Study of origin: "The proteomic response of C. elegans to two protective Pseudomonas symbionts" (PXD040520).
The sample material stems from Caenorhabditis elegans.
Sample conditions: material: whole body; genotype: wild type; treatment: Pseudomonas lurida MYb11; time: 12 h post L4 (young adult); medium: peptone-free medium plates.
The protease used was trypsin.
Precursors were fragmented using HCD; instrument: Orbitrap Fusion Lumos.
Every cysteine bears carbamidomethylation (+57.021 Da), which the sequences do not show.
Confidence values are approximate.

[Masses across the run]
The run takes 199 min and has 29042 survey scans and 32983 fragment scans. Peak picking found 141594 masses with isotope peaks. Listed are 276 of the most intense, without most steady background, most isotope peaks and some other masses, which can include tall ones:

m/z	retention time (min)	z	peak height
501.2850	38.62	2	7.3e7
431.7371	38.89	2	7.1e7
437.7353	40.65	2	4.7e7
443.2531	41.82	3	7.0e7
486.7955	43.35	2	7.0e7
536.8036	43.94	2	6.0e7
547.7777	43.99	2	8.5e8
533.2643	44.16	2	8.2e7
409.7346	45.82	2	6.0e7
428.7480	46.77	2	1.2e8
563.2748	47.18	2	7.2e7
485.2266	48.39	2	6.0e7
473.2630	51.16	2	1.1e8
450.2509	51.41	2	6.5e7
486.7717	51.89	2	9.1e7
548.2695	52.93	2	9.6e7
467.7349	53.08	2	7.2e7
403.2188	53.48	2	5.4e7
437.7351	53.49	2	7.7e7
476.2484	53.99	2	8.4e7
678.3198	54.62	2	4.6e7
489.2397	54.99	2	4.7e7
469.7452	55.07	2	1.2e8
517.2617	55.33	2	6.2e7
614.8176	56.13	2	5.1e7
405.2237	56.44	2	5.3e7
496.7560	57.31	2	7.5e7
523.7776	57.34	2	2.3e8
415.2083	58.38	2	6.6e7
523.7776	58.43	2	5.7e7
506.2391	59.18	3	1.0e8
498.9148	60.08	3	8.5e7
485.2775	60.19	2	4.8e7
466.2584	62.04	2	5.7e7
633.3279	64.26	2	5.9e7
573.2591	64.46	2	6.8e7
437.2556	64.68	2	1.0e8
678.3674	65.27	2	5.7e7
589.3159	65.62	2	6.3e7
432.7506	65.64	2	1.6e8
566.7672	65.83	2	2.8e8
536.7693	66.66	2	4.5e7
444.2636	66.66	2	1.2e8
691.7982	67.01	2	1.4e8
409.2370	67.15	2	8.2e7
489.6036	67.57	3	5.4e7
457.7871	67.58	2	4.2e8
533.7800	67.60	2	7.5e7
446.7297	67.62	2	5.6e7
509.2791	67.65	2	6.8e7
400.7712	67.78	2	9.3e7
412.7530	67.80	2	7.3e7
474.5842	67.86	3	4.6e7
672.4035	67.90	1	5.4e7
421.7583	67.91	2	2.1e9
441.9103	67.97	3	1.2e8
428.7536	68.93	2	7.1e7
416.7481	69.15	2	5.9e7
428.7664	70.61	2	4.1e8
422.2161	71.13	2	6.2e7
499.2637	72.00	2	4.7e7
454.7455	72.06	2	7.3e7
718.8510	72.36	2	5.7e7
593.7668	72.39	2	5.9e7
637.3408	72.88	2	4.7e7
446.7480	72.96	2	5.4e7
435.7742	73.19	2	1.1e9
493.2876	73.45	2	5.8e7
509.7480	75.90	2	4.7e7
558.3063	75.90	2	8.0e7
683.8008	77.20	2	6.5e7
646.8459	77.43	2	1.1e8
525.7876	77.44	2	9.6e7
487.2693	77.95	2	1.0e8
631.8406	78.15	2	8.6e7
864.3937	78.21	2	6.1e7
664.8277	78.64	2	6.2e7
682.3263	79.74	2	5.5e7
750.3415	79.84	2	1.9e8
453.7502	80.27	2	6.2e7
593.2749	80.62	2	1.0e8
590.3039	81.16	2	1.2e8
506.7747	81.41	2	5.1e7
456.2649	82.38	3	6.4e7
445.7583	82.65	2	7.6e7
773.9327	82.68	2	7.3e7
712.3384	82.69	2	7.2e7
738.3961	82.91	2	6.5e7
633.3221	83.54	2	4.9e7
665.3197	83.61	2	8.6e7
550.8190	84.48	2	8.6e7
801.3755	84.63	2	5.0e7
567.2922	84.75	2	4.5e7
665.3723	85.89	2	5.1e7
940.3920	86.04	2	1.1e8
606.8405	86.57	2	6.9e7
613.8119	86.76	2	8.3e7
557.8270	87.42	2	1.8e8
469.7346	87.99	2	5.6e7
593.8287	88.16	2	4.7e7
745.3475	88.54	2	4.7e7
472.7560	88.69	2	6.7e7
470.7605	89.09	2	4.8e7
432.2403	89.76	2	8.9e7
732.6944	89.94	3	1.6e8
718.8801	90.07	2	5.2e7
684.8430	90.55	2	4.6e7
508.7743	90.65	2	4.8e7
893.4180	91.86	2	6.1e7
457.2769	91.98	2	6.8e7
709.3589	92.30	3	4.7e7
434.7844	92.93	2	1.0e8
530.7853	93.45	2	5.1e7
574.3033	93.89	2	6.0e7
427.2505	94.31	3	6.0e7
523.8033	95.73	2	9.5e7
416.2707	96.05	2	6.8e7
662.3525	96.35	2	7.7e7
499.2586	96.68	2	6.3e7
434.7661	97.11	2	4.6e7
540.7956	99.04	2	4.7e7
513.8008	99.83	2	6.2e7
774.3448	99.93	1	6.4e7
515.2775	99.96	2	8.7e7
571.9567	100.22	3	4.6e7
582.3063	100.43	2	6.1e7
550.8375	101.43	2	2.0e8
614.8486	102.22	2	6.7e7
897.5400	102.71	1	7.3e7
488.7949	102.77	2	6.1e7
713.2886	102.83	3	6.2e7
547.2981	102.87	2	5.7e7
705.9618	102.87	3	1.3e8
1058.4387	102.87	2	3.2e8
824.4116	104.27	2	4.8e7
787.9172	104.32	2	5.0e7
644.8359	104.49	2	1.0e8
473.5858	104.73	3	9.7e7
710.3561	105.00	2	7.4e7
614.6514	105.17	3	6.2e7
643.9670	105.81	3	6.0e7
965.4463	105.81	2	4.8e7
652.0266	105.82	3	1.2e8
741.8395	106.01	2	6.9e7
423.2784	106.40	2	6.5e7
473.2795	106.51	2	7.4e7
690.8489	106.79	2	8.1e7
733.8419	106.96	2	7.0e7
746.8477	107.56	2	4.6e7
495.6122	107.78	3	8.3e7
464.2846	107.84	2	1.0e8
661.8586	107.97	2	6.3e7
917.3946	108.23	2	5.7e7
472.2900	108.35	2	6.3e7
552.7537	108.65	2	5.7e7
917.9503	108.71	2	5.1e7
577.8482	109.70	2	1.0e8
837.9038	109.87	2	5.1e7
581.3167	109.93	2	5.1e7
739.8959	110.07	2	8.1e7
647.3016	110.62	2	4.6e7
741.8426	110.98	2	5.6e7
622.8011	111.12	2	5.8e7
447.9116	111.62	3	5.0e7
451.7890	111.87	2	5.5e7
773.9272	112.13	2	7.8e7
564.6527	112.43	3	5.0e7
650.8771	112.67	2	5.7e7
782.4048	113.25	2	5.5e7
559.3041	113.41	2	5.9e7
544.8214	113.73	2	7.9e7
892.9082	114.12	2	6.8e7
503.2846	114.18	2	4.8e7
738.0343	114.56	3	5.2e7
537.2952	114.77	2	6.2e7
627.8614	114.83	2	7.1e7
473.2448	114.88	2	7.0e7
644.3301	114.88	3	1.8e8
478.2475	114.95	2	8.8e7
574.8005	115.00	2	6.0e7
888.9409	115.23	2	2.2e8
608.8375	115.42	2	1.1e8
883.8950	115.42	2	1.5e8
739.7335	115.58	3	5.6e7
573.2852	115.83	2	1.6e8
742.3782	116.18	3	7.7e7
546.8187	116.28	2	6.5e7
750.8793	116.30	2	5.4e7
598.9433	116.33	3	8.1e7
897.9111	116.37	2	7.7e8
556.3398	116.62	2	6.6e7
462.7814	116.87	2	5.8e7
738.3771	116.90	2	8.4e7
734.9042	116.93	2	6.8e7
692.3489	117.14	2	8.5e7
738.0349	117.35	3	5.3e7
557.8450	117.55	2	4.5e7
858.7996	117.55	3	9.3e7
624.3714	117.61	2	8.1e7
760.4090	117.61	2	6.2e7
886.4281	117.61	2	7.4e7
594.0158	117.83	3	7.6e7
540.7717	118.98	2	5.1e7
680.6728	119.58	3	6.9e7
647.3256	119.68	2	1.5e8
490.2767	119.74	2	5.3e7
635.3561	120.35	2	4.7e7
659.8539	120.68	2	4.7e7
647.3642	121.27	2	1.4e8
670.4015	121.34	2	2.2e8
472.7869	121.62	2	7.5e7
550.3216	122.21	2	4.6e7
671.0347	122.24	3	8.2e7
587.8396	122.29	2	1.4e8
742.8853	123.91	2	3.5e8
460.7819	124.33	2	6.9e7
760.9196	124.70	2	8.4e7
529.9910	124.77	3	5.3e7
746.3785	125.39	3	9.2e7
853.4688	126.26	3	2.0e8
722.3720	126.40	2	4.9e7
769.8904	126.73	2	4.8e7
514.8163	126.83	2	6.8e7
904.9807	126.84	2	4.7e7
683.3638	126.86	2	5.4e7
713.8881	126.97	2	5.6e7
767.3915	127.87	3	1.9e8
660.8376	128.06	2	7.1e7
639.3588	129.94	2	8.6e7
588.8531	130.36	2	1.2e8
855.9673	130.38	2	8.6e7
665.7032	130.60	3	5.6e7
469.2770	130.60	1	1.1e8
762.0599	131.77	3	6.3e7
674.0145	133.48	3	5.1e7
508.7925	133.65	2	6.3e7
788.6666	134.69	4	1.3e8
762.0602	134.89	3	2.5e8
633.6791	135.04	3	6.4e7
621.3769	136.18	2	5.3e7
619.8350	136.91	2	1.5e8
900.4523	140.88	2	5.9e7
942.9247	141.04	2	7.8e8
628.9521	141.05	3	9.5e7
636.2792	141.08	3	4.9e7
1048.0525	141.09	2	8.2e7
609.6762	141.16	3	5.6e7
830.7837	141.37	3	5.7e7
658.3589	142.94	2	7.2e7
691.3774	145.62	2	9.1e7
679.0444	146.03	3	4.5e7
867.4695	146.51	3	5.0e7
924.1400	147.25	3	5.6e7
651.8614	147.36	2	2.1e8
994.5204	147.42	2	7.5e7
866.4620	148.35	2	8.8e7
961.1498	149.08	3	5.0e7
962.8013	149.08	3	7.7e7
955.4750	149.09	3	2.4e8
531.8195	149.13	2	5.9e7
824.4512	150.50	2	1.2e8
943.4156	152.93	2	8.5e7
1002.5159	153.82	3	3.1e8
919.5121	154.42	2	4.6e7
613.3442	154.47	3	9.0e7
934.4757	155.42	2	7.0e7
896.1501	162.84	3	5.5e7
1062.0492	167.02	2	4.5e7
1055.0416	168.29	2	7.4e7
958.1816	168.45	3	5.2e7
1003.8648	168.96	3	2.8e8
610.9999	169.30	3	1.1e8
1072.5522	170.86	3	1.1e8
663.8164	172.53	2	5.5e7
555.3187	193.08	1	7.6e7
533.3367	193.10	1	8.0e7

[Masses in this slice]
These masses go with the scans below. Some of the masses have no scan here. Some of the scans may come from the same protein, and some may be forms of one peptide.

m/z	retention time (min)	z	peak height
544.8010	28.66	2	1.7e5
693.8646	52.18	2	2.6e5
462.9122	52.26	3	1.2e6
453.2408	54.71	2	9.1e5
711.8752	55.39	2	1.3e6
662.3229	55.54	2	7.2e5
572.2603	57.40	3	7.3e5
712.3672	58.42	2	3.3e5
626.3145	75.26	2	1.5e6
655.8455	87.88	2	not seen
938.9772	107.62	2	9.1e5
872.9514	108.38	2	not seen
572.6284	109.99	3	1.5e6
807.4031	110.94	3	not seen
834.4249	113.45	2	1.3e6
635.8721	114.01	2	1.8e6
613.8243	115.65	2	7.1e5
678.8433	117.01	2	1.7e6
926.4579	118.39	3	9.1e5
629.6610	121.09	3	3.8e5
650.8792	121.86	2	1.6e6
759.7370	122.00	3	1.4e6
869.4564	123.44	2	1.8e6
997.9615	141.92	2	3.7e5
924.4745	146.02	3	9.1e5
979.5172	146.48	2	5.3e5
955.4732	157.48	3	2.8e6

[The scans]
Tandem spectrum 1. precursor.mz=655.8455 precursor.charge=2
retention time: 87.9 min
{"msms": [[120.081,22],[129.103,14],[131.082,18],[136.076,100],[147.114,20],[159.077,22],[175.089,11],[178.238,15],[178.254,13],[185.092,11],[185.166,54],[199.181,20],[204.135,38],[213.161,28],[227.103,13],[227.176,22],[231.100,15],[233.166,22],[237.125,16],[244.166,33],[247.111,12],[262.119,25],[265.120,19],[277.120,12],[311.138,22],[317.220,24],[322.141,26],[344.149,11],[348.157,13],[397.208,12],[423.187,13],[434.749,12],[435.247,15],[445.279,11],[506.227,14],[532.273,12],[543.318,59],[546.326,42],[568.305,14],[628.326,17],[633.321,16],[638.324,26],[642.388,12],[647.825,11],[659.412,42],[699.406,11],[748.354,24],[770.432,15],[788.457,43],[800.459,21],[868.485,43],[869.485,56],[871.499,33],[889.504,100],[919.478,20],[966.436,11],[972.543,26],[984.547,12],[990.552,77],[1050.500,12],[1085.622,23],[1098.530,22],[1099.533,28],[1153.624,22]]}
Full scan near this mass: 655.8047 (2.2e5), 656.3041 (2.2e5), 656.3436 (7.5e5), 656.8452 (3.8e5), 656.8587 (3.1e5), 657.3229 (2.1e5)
Assignments: 147.114 is y1, 317.220 is y3, 543.318 is y5, 642.388 is y6, 868.485 is y8, 434.749 is y8^2, 1098.530 is y10, 213.161 is b2, 129.103 is y1-18, 185.166 is a2, 1099.533 is y10 isotope
Potential peptides:
1. VLDDPEVPEAVK - very high
Source protein: Muscle M-line assembly protein unc-89 (unc-89, O01761)
Likely also present: SAYTTEITQIGK, charge 2, m/z 656.34; its peaks: 159.077 is b2, 204.135 is y2, 322.141 is b3, 445.279 is y4, 546.326 is y5, 659.412 is y6, 788.457 is y7, 889.504 is y8, 990.552 is y9, 1153.624 is y10

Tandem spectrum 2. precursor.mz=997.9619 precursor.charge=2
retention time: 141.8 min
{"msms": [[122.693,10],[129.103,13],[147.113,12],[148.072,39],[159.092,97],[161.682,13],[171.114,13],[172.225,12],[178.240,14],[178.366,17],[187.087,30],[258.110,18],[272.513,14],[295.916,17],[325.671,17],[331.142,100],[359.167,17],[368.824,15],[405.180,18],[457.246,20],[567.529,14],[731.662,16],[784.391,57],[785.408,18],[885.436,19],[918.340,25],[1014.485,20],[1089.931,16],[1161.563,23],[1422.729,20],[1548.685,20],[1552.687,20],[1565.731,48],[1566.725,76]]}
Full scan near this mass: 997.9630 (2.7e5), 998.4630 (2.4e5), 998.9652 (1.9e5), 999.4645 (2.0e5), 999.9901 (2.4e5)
Assignments: 147.113 is y1, 457.246 is y3, 784.391 is y6, 885.436 is y7, 1014.485 is y8, 1161.563 is y9, 1565.731 is y13, 331.142 is b3, 129.103 is y1-18, 1548.685 is y13-17, 405.180 is PGSY internal, 159.092 is immonium W, 1566.725 is y13 isotope
Potential peptides:
1. SGWVPGSYFETPTEFYK - very high
Source protein: Muscle M-line assembly protein unc-89 (unc-89, O01761)

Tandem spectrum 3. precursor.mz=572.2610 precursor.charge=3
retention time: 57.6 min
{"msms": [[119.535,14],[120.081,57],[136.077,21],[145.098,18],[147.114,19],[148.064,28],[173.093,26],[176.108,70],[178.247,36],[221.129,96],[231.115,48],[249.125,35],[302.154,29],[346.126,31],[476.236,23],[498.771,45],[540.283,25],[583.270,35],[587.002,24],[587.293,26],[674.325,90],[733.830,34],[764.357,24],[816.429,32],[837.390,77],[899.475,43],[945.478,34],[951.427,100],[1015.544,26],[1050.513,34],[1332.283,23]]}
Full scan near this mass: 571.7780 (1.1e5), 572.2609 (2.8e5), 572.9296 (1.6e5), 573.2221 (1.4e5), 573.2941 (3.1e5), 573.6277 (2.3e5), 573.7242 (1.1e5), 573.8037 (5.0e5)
Assignments: 587.293 is y5, 674.325 is y6, 837.390 is y7, 951.427 is y8, 1050.513 is y9, 583.270 is y10^2, 733.830 is y13^2, 249.125 is b2, 764.357 is b7, 231.115 is b2-18, 302.154 is b3-18, 221.129 is a2, 145.098 is TA-28 internal, 173.093 is TA internal, 346.126 is TED internal, 120.081 is immonium F, 136.077 is immonium Y
Potential peptides:
1. FTATEDVNYSTHSSR - very high
Source protein: Muscle M-line assembly protein unc-89 (unc-89, O01761)

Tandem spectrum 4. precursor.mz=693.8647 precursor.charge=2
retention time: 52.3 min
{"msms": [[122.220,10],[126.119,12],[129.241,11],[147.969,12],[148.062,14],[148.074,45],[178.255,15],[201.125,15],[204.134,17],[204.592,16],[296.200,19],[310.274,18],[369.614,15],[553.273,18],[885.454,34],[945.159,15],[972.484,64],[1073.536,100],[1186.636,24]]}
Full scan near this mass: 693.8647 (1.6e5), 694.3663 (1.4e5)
Assignments: 204.134 is y2, 885.454 is y8, 972.484 is y9, 1073.536 is y10, 1186.636 is y11, 201.125 is b2, 296.200 is b3-18
Potential peptides:
1. VTITSSELSHQGK - high
Source protein: Muscle M-line assembly protein unc-89 (unc-89, O01761)

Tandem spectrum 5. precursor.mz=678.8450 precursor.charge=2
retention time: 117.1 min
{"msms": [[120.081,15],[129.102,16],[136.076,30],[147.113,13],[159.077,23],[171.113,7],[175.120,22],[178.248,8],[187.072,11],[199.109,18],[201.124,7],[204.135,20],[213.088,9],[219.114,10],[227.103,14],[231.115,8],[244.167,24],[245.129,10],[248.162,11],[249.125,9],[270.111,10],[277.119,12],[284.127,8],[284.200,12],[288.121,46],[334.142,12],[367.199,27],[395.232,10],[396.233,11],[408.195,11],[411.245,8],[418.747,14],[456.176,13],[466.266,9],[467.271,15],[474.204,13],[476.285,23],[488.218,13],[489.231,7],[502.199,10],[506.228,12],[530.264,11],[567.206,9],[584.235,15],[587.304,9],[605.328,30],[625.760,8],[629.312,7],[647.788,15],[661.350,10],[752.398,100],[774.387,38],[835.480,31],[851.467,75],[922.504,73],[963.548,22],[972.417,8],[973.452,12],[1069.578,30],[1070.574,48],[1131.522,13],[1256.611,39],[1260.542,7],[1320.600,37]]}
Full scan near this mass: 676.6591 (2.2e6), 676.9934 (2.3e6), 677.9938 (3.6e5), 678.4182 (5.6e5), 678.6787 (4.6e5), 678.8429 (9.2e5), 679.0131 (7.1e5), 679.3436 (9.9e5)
Assignments: 175.120 is y1, 476.285 is y4, 605.328 is y5, 752.398 is y6, 851.467 is y7, 922.504 is y8, 1069.578 is y9, 159.077 is b2, 288.121 is b3, 506.228 is b5, 270.111 is b3-18, 488.218 is b5-18, 334.142 is GEF internal, 120.081 is immonium F
Potential peptides:
1. TGEFAVFETTVR - very high
Source protein: Muscle M-line assembly protein unc-89 (unc-89, O01761)

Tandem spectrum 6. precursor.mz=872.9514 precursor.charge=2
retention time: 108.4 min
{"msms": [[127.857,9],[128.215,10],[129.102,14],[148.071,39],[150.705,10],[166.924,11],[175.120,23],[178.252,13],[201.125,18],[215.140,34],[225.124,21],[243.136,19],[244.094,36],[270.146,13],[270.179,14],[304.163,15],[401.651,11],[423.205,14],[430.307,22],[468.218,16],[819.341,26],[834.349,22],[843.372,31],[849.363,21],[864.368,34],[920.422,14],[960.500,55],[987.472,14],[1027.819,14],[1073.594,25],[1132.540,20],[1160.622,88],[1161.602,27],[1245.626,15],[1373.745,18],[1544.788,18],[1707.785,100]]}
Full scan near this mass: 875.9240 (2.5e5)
Assignments: 430.307 is y4, 960.500 is y9, 1073.594 is y10, 1160.622 is y11, 1373.745 is y13, 243.136 is b2, 987.472 is b9, 129.102 is y1-18, 225.124 is b2-18, 468.218 is b4-18, 215.140 is a2
Potential peptides:
1. EIENVSLSDEQAALVK - high
Source protein: Muscle M-line assembly protein unc-89 (unc-89, O01761)

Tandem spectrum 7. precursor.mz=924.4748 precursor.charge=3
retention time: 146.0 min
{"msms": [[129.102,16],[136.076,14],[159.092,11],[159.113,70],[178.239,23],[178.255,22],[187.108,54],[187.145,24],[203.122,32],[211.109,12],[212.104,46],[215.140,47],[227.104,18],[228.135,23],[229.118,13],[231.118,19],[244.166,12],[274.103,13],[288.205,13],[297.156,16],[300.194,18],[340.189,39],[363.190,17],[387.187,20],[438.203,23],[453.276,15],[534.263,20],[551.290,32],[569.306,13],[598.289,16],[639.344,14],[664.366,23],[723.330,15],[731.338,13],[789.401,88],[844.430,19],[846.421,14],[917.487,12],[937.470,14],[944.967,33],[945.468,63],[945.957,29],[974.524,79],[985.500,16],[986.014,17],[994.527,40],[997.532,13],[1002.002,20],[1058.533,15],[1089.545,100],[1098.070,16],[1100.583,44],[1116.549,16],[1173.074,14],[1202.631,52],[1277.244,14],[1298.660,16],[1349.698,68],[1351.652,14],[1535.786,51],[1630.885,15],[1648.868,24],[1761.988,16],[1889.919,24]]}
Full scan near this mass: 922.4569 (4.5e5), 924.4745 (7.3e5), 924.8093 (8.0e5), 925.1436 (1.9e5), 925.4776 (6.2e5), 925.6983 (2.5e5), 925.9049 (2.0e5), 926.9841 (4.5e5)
Assignments: 363.190 is y3, 789.401 is y7, 917.487 is y8, 974.524 is y9, 1089.545 is y10, 1202.631 is y11, 1349.698 is y12, 1535.786 is y13, 1648.868 is y14, 994.527 is y17^2, 187.108 is b2, 300.194 is b3, 129.102 is y1-18, 986.014 is y17-17^2, 159.113 is a2, 187.145 is IT-28 internal, 212.104 is PN internal, 215.140 is IT internal, 227.104 is PE internal, 229.118 is IN[Deamidated] internal, 274.103 is TGD internal, 340.189 is PEI internal, 387.187 is ITGD internal, 438.203 is PNPE internal, 453.276 is PEII internal, 664.366 is PNPEII internal, 159.092 is immonium W
Potential peptides:
1. SVITGDPNPEIIWFIN[Deamidated]GKPLSESEK - very high
Source protein: Muscle M-line assembly protein unc-89 (unc-89, O01761)

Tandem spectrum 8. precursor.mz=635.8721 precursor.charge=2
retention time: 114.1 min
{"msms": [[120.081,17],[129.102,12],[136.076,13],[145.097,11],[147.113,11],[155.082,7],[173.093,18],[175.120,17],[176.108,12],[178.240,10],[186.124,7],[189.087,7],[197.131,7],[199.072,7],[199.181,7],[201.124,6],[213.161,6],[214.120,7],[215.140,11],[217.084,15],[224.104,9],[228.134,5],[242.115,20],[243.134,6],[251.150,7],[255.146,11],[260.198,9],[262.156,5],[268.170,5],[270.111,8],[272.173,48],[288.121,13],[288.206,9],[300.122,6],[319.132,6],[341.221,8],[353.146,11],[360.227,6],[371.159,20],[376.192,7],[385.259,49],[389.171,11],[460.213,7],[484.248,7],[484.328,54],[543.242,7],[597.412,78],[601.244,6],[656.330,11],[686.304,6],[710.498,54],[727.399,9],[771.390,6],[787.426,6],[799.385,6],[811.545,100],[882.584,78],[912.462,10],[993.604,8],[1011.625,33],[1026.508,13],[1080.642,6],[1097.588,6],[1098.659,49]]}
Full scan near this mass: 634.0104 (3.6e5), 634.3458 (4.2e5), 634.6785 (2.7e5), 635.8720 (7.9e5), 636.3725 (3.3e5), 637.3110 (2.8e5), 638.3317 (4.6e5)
Assignments: 175.120 is y1, 272.173 is y2, 385.259 is y3, 484.328 is y4, 597.412 is y5, 710.498 is y6, 811.545 is y7, 882.584 is y8, 1011.625 is y9, 1098.659 is y10, 173.093 is b2, 389.171 is b4, 787.426 is b8, 255.146 is y2-17, 1080.642 is y10-18, 155.082 is b2-18, 242.115 is b3-18, 371.159 is b4-18, 543.242 is b6-18, 656.330 is b7-18, 145.097 is a2, 189.087 is TS internal, 197.131 is TL-18 internal, 199.072 is SE-18 internal, 213.161 is LV internal, 215.140 is TL internal, 217.084 is SE internal, 270.111 is SEA-18 internal, 288.121 is SEA internal
Potential peptides:
1. ATSEATLLVLPR - very high
Source protein: Muscle M-line assembly protein unc-89 (unc-89, O01761)

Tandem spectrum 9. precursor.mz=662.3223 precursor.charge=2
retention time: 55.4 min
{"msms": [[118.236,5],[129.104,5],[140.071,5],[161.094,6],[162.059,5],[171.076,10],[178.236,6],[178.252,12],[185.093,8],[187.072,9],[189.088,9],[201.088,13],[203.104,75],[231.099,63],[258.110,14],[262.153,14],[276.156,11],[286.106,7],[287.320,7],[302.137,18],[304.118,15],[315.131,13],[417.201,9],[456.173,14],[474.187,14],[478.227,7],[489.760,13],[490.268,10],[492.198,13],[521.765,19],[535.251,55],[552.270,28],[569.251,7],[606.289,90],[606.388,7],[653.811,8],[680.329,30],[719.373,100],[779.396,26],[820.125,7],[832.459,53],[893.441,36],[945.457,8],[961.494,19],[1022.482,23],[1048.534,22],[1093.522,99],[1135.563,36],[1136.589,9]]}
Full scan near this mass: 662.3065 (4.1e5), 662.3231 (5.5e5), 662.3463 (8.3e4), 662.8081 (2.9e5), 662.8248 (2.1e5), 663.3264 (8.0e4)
Assignments: 262.153 is y2, 478.227 is y4, 535.251 is y5, 606.289 is y6, 719.373 is y7, 832.459 is y8, 961.494 is y9, 1048.534 is y10, 1135.563 is y11, 189.088 is b2, 492.198 is b5, 171.076 is b2-18, 258.110 is b3-18, 474.187 is b5-18, 161.094 is a2, 653.811 is p-17^2, 286.106 is SSE-18 internal, 304.118 is SSE internal, 417.201 is SSEI internal
Potential peptides:
1. STSSEIIAGSESR - very high
Source protein: Muscle M-line assembly protein unc-89 (unc-89, O01761)
Likely also present: TEAENVQFEEK, charge 2, m/z 662.31; its peaks: 231.099 is b2, 276.156 is y2, 302.137 is b3, 552.270 is y4, 680.329 is y5, 779.396 is y6, 893.441 is y7, 1022.482 is y8, 1093.522 is y9

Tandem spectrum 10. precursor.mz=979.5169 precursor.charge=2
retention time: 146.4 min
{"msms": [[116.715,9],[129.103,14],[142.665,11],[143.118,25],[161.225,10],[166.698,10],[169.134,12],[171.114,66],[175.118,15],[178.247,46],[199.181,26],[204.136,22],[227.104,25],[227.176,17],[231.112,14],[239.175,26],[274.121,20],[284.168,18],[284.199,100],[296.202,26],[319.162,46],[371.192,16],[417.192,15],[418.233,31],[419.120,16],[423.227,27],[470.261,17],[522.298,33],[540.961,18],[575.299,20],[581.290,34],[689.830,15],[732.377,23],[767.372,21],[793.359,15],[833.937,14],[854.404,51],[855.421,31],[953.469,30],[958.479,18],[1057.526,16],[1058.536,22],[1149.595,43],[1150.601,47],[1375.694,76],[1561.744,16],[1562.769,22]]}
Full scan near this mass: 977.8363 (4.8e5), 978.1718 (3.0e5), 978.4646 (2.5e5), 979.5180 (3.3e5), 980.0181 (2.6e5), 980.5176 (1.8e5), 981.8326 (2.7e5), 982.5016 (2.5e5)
Assignments: 204.136 is y2, 319.162 is y3, 418.233 is y4, 581.290 is y5, 767.372 is y6, 854.404 is y7, 953.469 is y8, 1149.595 is y10, 575.299 is y10^2, 1375.694 is y12, 1561.744 is y14, 171.114 is b2, 284.199 is b3, 129.103 is y1-18, 143.118 is a2, 199.181 is LL-28 internal, 227.104 is EP internal, 227.176 is LL internal, 274.121 is SW internal, 423.227 is PEPV internal, 732.377 is PVVSWY internal, 1150.601 is y10 isotope
Potential peptides:
1. AVLLGEPEPVVSWYVN[Deamidated]GK - very high
Source protein: Muscle M-line assembly protein unc-89 (unc-89, O01761)

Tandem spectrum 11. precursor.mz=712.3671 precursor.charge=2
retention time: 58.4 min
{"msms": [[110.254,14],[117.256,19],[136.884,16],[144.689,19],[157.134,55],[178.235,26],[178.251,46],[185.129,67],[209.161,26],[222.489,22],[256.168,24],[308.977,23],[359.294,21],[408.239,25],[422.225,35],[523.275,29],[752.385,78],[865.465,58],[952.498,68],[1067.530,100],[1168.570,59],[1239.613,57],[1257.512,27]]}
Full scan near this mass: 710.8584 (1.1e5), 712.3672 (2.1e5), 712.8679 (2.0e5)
Assignments: 422.225 is y4, 523.275 is y5, 752.385 is y8, 865.465 is y9, 952.498 is y10, 1067.530 is y11, 1168.570 is y12, 1239.613 is y13, 185.129 is b2, 256.168 is b3, 157.134 is a2
Potential peptides:
1. AIATN[Deamidated]SIGTATSTSK - very high
Source protein: Muscle M-line assembly protein unc-89 (unc-89, O01761)

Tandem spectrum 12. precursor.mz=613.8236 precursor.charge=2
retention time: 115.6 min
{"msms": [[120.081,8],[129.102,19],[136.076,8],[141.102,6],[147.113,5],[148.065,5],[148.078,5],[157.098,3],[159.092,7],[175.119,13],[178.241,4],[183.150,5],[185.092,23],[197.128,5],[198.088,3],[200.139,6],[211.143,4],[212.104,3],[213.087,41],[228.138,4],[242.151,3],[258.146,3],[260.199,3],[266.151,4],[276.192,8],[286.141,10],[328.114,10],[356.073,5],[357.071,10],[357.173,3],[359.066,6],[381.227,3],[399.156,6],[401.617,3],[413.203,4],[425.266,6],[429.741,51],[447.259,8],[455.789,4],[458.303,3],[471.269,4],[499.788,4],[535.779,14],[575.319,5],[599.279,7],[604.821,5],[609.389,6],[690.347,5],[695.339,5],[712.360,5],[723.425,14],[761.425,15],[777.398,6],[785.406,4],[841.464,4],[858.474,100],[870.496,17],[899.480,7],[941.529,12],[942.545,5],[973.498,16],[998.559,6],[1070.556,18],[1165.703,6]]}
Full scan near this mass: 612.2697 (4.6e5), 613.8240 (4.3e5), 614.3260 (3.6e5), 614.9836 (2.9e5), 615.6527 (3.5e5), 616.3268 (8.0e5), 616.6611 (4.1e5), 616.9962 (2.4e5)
Assignments: 147.113 is y1, 260.199 is y2, 575.319 is y4, 761.425 is y6, 858.474 is y7, 429.741 is y7^2, 973.498 is y8, 1070.556 is y9, 535.779 is y9^2, 157.098 is b2, 129.102 is a2, 604.821 is p-18^2, 185.092 is PS internal, 197.128 is VP internal, 213.087 is PD internal, 413.203 is PSVE internal, 159.092 is immonium W
Potential peptides:
1. GVPDPSVEWLK - very high
Source protein: Muscle M-line assembly protein unc-89 (unc-89, O01761)

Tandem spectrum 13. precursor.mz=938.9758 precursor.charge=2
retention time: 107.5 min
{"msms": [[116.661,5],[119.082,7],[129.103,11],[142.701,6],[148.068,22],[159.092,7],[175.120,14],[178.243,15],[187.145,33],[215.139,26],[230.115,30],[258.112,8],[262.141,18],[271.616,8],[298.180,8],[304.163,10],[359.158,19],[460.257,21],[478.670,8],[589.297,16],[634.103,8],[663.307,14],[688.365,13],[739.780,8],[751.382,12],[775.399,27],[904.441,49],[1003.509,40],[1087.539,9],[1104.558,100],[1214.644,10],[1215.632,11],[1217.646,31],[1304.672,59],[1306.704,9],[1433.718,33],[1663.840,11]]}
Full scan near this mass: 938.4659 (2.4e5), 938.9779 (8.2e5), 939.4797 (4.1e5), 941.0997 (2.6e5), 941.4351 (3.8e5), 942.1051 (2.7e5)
Assignments: 175.120 is y1, 304.163 is y2, 460.257 is y4, 589.297 is y5, 688.365 is y6, 775.399 is y7, 904.441 is y8, 1003.509 is y9, 1104.558 is y10, 1217.646 is y11, 1304.672 is y12, 1433.718 is y13, 215.139 is b2, 1087.539 is y10-17, 298.180 is b3-18, 187.145 is a2, 230.115 is TQ internal, 359.158 is TQE internal
Potential peptides:
1. TITQESITVESVEGVER - very high
Source protein: Muscle M-line assembly protein unc-89 (unc-89, O01761)

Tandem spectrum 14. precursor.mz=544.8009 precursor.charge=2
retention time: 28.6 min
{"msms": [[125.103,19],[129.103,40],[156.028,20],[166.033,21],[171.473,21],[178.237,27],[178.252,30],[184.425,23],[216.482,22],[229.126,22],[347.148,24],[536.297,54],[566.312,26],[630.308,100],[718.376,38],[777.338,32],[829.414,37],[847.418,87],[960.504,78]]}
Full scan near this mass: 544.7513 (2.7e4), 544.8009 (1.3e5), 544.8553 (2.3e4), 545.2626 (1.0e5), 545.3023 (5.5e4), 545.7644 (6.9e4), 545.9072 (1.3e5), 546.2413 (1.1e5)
Assignments: 718.376 is y6, 847.418 is y7, 960.504 is y8, 829.414 is b7, 129.103 is y1-18, 536.297 is p-17^2
Potential peptides:
1. KLEESQNIK - very high
Source protein: Muscle M-line assembly protein unc-89 (unc-89, O01761)

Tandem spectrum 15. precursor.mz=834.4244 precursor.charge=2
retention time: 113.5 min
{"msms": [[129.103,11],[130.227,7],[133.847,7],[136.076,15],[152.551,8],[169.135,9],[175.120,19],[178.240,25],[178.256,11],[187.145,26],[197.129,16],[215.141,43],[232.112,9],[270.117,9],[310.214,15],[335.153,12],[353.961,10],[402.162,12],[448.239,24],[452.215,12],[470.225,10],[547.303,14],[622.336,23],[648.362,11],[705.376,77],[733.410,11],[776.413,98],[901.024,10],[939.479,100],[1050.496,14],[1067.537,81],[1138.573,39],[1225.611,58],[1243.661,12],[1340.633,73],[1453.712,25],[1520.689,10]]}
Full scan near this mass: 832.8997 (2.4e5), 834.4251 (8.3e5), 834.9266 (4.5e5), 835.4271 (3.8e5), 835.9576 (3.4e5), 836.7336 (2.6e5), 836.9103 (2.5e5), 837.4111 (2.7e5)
Assignments: 175.120 is y1, 335.153 is y2, 448.239 is y3, 547.303 is y4, 648.362 is y5, 705.376 is y6, 776.413 is y7, 939.479 is y8, 1067.537 is y9, 1138.573 is y10, 1225.611 is y11, 1340.633 is y12, 1453.712 is y13, 215.141 is b2, 1050.496 is y9-17, 197.129 is b2-18, 310.214 is b3-18, 187.145 is a2, 402.162 is DSAQ internal, 136.076 is immonium Y
Potential peptides:
1. LTIDSAQYAGTVLCR - very high
Source protein: Muscle M-line assembly protein unc-89 (unc-89, O01761)

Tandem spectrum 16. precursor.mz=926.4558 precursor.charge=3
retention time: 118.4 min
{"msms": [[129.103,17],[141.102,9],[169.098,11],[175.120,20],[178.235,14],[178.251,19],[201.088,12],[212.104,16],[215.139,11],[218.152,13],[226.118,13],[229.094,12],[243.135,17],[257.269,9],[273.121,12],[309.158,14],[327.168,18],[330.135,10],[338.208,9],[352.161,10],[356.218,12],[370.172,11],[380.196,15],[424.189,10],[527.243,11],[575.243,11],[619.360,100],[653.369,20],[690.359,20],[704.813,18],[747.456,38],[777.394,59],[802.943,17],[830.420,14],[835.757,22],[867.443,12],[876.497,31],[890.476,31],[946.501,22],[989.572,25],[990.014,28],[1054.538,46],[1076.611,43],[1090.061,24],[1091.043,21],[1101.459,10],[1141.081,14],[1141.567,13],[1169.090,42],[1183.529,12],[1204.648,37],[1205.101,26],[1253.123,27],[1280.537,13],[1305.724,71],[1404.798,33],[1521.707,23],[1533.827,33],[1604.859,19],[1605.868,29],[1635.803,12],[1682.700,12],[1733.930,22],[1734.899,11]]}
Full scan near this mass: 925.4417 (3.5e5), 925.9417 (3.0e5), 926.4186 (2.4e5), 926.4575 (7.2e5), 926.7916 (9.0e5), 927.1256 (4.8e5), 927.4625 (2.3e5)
Assignments: 175.120 is y1, 619.360 is y5, 747.456 is y6, 876.497 is y7, 989.572 is y8, 1076.611 is y9, 1204.648 is y10, 1305.724 is y11, 653.369 is y11^2, 1404.798 is y12, 1533.827 is y13, 1604.859 is y14, 802.943 is y14^2, 1733.930 is y15, 867.443 is y15^2, 946.501 is y17^2, 990.014 is y18^2, 1054.538 is y19^2, 1090.061 is y20^2, 1169.090 is y22^2, 1253.123 is y24^2, 835.757 is y24^3, 273.121 is b3, 370.172 is b4, 352.161 is b4-18, 424.189 is b5-17, 141.102 is PA-28 internal, 169.098 is PA internal, 201.088 is AE internal, 212.104 is NP internal, 215.139 is LE-28 internal, 226.118 is PAG internal, 243.135 is LE internal, 327.168 is PAGT internal, 1605.868 is y14 isotope
Potential peptides:
1. ASNPAGTAESSAEAEVTQSLEKPTFVR - very high
Source protein: Muscle M-line assembly protein unc-89 (unc-89, O01761)

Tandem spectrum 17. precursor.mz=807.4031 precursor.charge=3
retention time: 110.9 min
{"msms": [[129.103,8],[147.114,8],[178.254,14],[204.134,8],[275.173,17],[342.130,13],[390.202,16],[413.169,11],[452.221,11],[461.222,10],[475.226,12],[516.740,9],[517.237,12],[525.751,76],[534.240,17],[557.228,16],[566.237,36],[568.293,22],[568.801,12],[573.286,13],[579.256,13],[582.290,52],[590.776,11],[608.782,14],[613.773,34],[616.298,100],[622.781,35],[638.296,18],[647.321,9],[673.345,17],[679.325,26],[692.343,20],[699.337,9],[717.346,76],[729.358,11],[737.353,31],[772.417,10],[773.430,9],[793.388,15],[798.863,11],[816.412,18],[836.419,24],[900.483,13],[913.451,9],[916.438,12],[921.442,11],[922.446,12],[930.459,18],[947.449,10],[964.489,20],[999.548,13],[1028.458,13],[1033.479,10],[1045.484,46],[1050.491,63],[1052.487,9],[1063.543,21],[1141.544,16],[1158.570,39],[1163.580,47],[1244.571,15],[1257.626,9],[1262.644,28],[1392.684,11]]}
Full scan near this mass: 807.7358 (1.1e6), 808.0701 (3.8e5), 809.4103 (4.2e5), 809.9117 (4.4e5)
Assignments: 147.114 is y1, 204.134 is y2, 275.173 is y3, 390.202 is y4, 616.298 is y6, 717.346 is y7, 816.412 is y8, 930.459 is y9, 1045.484 is y10, 1158.570 is y11, 1257.626 is y12, 579.256 is b6, 692.343 is b7, 793.388 is b8, 921.442 is b9, 461.222 is b9^2, 1050.491 is b10, 525.751 is b10^2, 1163.580 is b11, 582.290 is b11^2, 1262.644 is b12, 129.103 is y1-18, 699.337 is y7-18, 1028.458 is y10-17, 1141.544 is y11-17, 452.221 is b9-18^2, 516.740 is b10-18^2, 517.237 is b10-17^2, 573.286 is b11-18^2, 342.130 is PED internal, 413.169 is PEDA internal, 922.446 is b9 isotope
Potential peptides:
1. TGPEGHITQELVLDNVTPEDAGK - very high
Source protein: Muscle M-line assembly protein unc-89 (unc-89, O01761)

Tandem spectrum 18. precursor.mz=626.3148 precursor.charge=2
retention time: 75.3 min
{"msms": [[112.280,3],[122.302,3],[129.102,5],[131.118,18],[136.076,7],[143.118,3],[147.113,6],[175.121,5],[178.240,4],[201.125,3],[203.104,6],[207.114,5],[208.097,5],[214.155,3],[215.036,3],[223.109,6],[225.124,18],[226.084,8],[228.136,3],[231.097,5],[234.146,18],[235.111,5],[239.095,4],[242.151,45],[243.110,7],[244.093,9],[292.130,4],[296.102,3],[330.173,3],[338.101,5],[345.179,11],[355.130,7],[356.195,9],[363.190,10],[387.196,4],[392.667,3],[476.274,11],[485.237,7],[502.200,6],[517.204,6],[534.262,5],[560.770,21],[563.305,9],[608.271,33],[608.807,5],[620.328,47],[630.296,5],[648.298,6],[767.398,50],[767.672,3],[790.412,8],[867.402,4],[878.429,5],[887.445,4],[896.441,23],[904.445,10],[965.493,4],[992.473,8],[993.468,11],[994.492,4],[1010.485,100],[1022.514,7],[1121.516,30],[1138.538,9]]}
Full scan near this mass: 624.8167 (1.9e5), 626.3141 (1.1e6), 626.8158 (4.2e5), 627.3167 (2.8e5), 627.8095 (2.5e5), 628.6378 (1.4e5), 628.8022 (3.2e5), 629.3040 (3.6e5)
Assignments: 147.113 is y1, 234.146 is y2, 363.190 is y3, 476.274 is y4, 563.305 is y5, 620.328 is y6, 767.398 is y7, 896.441 is y8, 1010.485 is y9, 1138.538 is y10, 242.151 is b2, 356.195 is b3, 485.237 is b4, 129.102 is y1-18, 345.179 is y3-18, 878.429 is y8-18, 992.473 is y9-18, 1121.516 is y10-17, 560.770 is y10-18^2, 225.124 is b2-17, 214.155 is a2, 201.125 is SI internal, 226.084 is NE-18 internal, 243.110 is QN internal, 244.093 is NE internal, 292.130 is FGS internal
Potential peptides:
1. IQNEFGSIESK - very high
Source protein: Muscle M-line assembly protein unc-89 (unc-89, O01761)

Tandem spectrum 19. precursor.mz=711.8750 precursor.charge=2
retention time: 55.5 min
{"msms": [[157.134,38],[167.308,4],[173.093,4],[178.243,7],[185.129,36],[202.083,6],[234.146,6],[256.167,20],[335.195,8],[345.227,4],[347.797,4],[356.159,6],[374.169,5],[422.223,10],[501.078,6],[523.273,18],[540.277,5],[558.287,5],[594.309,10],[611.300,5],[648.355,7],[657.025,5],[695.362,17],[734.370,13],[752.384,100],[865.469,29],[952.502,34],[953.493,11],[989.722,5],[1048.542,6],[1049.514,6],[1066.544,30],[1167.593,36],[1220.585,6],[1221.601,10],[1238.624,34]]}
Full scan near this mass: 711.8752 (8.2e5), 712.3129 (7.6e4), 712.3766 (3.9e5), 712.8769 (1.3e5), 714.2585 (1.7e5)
Relative to scan 11, the neutral mass is about 0.98 Da lighter. The peaks in common include that scan's b2, b3, y4, y5, y8, y9 and y10. Shifted by that mass: that scan's y11 to 1066.544, y12 to 1167.593, y13 to 1238.624.
Assignments: 234.146 is y2, 335.195 is y3, 422.223 is y4, 523.273 is y5, 594.309 is y6, 695.362 is y7, 752.384 is y8, 865.469 is y9, 952.502 is y10, 1066.544 is y11, 1167.593 is y12, 1238.624 is y13, 185.129 is b2, 256.167 is b3, 558.287 is b6, 734.370 is y8-18, 1048.542 is y11-18, 1049.514 is y11-17, 1221.601 is y13-17, 611.300 is y13-17^2, 540.277 is b6-18, 157.134 is a2, 173.093 is AT internal, 202.083 is NS internal, 374.169 is ATNS internal
Potential peptides:
1. AIATNSIGTATSTSK - very high
Source protein: Muscle M-line assembly protein unc-89 (unc-89, O01761)

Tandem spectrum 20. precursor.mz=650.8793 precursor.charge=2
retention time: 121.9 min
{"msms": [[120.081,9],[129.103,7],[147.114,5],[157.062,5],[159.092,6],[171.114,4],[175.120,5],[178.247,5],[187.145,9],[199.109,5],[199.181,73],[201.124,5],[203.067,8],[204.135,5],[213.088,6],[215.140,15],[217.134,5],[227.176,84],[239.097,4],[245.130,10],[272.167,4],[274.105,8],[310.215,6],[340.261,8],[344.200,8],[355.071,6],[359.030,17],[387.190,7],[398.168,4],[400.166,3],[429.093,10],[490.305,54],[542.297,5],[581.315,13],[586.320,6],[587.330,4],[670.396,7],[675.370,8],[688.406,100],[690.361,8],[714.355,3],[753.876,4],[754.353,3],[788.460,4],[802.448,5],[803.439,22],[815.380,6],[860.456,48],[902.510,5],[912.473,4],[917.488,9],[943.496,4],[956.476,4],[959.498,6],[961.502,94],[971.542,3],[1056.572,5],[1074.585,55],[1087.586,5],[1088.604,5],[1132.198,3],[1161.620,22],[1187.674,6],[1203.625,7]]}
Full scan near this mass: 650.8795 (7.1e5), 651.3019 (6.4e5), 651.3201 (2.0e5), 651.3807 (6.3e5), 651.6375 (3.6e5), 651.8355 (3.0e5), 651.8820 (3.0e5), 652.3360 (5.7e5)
Assignments: 147.114 is y1, 490.305 is y4, 688.406 is y6, 803.439 is y7, 860.456 is y8, 961.502 is y9, 1074.585 is y10, 1187.674 is y11, 227.176 is b2, 340.261 is b3, 129.103 is y1-18, 670.396 is y6-18, 943.496 is y9-18, 1056.572 is y10-18, 199.181 is a2, 171.114 is PT-28 internal, 187.145 is IT-28 internal, 199.109 is PT internal, 213.088 is DP internal, 215.140 is IT internal, 217.134 is PF-28 internal, 245.130 is PF internal, 274.105 is TGD internal, 344.200 is PFV internal, 387.190 is ITGD internal, 542.297 is PTPFV internal, 120.081 is immonium F
Potential peptides:
1. LLITGDPTPFVK - very high
Source protein: Muscle M-line assembly protein unc-89 (unc-89, O01761)

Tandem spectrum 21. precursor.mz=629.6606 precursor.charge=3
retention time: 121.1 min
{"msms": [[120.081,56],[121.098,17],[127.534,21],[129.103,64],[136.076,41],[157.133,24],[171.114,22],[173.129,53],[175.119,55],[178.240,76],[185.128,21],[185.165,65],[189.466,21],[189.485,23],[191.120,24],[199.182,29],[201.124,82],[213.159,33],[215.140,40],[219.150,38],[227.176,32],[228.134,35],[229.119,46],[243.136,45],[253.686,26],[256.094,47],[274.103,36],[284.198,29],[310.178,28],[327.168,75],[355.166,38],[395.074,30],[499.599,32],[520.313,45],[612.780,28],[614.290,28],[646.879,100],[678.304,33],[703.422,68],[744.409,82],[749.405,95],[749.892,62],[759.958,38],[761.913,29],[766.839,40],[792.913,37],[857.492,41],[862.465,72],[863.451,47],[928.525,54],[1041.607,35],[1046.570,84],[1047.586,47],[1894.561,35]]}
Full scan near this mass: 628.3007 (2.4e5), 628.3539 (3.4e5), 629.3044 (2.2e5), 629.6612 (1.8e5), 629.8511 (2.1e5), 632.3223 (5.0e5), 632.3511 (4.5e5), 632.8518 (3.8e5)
Assignments: 310.178 is y2, 520.313 is y4, 744.409 is y6, 857.492 is y7, 928.525 is y8, 1041.607 is y9, 274.103 is b3, 129.103 is y1-18, 749.405 is y13-17^2, 256.094 is b3-18, 355.166 is b4-18, 284.198 is VIA internal, 136.076 is immonium Y
Potential peptides:
1. GDTVQMDVIALHSPLYK - high
Source protein: Muscle M-line assembly protein unc-89 (unc-89, O01761)

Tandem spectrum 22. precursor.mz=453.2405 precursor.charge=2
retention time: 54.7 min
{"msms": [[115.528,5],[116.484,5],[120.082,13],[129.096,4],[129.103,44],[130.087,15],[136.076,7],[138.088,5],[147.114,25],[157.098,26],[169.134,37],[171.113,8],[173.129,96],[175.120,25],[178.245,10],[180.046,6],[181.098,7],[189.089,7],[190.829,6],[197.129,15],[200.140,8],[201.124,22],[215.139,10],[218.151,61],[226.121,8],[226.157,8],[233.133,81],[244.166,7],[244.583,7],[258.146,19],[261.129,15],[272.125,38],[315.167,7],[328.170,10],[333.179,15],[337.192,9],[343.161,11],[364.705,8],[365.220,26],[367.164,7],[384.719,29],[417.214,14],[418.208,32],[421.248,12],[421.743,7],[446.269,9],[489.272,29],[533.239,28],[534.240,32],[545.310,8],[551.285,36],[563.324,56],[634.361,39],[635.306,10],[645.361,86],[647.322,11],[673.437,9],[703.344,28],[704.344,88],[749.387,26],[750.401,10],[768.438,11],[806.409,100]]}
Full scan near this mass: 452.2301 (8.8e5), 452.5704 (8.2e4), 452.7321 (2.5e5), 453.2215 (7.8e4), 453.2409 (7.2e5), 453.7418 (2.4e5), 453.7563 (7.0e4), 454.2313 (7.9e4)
Assignments: 147.114 is y1, 218.151 is y2, 365.220 is y3, 563.324 is y5, 634.361 is y6, 749.387 is y7, 806.409 is y8, 157.098 is b2, 272.125 is b3, 343.161 is b4, 130.087 is y1-17, 200.140 is y2-18, 201.124 is y2-17, 545.310 is y5-18, 129.103 is a2, 315.167 is a4, 417.214 is APTF internal, 120.082 is immonium F
Potential peptides:
1. VGDAPTFAK - very high
Source protein: Muscle M-line assembly protein unc-89 (unc-89, O01761)

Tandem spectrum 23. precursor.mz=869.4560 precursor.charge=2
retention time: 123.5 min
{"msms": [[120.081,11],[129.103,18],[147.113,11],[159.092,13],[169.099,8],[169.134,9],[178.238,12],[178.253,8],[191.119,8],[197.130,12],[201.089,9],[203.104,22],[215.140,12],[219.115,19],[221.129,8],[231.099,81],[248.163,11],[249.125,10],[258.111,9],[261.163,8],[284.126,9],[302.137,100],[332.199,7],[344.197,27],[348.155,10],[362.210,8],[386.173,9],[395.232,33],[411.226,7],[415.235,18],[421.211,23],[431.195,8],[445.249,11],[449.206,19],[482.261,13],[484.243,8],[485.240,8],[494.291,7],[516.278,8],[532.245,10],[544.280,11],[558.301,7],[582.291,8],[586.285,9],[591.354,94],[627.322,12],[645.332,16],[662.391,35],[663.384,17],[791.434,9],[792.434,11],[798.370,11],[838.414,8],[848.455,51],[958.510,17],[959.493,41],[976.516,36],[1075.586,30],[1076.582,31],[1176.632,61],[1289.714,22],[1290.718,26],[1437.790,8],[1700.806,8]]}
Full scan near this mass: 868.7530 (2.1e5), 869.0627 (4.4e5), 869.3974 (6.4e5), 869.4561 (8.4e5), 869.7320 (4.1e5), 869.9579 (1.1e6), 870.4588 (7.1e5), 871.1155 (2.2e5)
Assignments: 147.113 is y1, 248.163 is y2, 395.232 is y3, 591.354 is y5, 662.391 is y6, 791.434 is y7, 848.455 is y8, 976.516 is y9, 1075.586 is y10, 1176.632 is y11, 1289.714 is y12, 231.099 is b2, 302.137 is b3, 449.206 is b4, 129.103 is y1-18, 958.510 is y9-18, 959.493 is y9-17, 284.126 is b3-18, 431.195 is b4-18, 544.280 is b5-18, 645.332 is b6-18, 203.104 is a2, 421.211 is a4, 169.099 is AP internal, 169.134 is PV-28 internal, 191.119 is AF-28 internal, 197.130 is PV internal, 201.089 is EA internal, 215.140 is LT internal, 219.115 is AF internal, 221.129 is FT-28 internal, 249.125 is FT internal, 258.111 is GEA internal, 261.163 is FL internal, 332.199 is AFL internal, 344.197 is PVF internal, 348.155 is EAF internal, 362.210 is FLT internal, 415.235 is APVF internal, 445.249 is PVFT internal, 120.081 is immonium F, 1076.582 is y10 isotope, 1290.718 is y12 isotope
Potential peptides:
1. TEAFLTVQGEAPVFTK - very high
Source protein: Muscle M-line assembly protein unc-89 (unc-89, O01761)

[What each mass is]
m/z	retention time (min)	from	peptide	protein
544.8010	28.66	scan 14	KLEESQNIK	unc-89
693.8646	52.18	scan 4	VTITSSELSHQGK	unc-89
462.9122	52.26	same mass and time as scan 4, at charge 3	VTITSSELSHQGK	unc-89
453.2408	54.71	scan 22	VGDAPTFAK	unc-89
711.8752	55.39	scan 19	AIATNSIGTATSTSK	unc-89
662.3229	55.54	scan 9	STSSEIIAGSESR	unc-89
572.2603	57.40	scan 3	FTATEDVNYSTHSSR	unc-89
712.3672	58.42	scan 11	AIATN[Deamidated]SIGTATSTSK	unc-89
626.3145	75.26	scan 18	IQNEFGSIESK	unc-89
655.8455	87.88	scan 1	VLDDPEVPEAVK	unc-89
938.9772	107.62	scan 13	TITQESITVESVEGVER	unc-89
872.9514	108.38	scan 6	EIENVSLSDEQAALVK	unc-89
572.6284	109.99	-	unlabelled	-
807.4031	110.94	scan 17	TGPEGHITQELVLDNVTPEDAGK	unc-89
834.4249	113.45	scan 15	LTIDSAQYAGTVLCR	unc-89
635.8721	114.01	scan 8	ATSEATLLVLPR	unc-89
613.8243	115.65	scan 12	GVPDPSVEWLK	unc-89
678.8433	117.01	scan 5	TGEFAVFETTVR	unc-89
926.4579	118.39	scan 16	ASNPAGTAESSAEAEVTQSLEKPTFVR	unc-89
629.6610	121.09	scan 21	GDTVQMDVIALHSPLYK	unc-89
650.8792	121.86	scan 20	LLITGDPTPFVK	unc-89
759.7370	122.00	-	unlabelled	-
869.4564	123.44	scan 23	TEAFLTVQGEAPVFTK	unc-89
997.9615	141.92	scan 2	SGWVPGSYFETPTEFYK	unc-89
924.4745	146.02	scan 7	SVITGDPNPEIIWFIN[Deamidated]GKPLSESEK	unc-89
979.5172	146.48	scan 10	AVLLGEPEPVVSWYVN[Deamidated]GK	unc-89
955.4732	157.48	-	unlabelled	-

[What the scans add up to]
- Scans 1, 2, 3, 4, 5, 6, 7, 8, 9, 10, 11, 12, 13, 14, 15, 16, 17, 18, 19, 20, 21, 22 and 23: 22 peptides of Muscle M-line assembly protein unc-89 (unc-89, O01761). These scans cover residues 19-33, 51-63, 114-130, 137-152, 181-192, 722-732, 769-793, 959-970, 1004-1018, 1996-2012, 2459-2467, 2584-2595, 2679-2705, 2739-2750, 2939-2961, 3033-3062, 3076-3091, 3167-3181, 3264-3290 and 3311-3321 of its 8081 residues.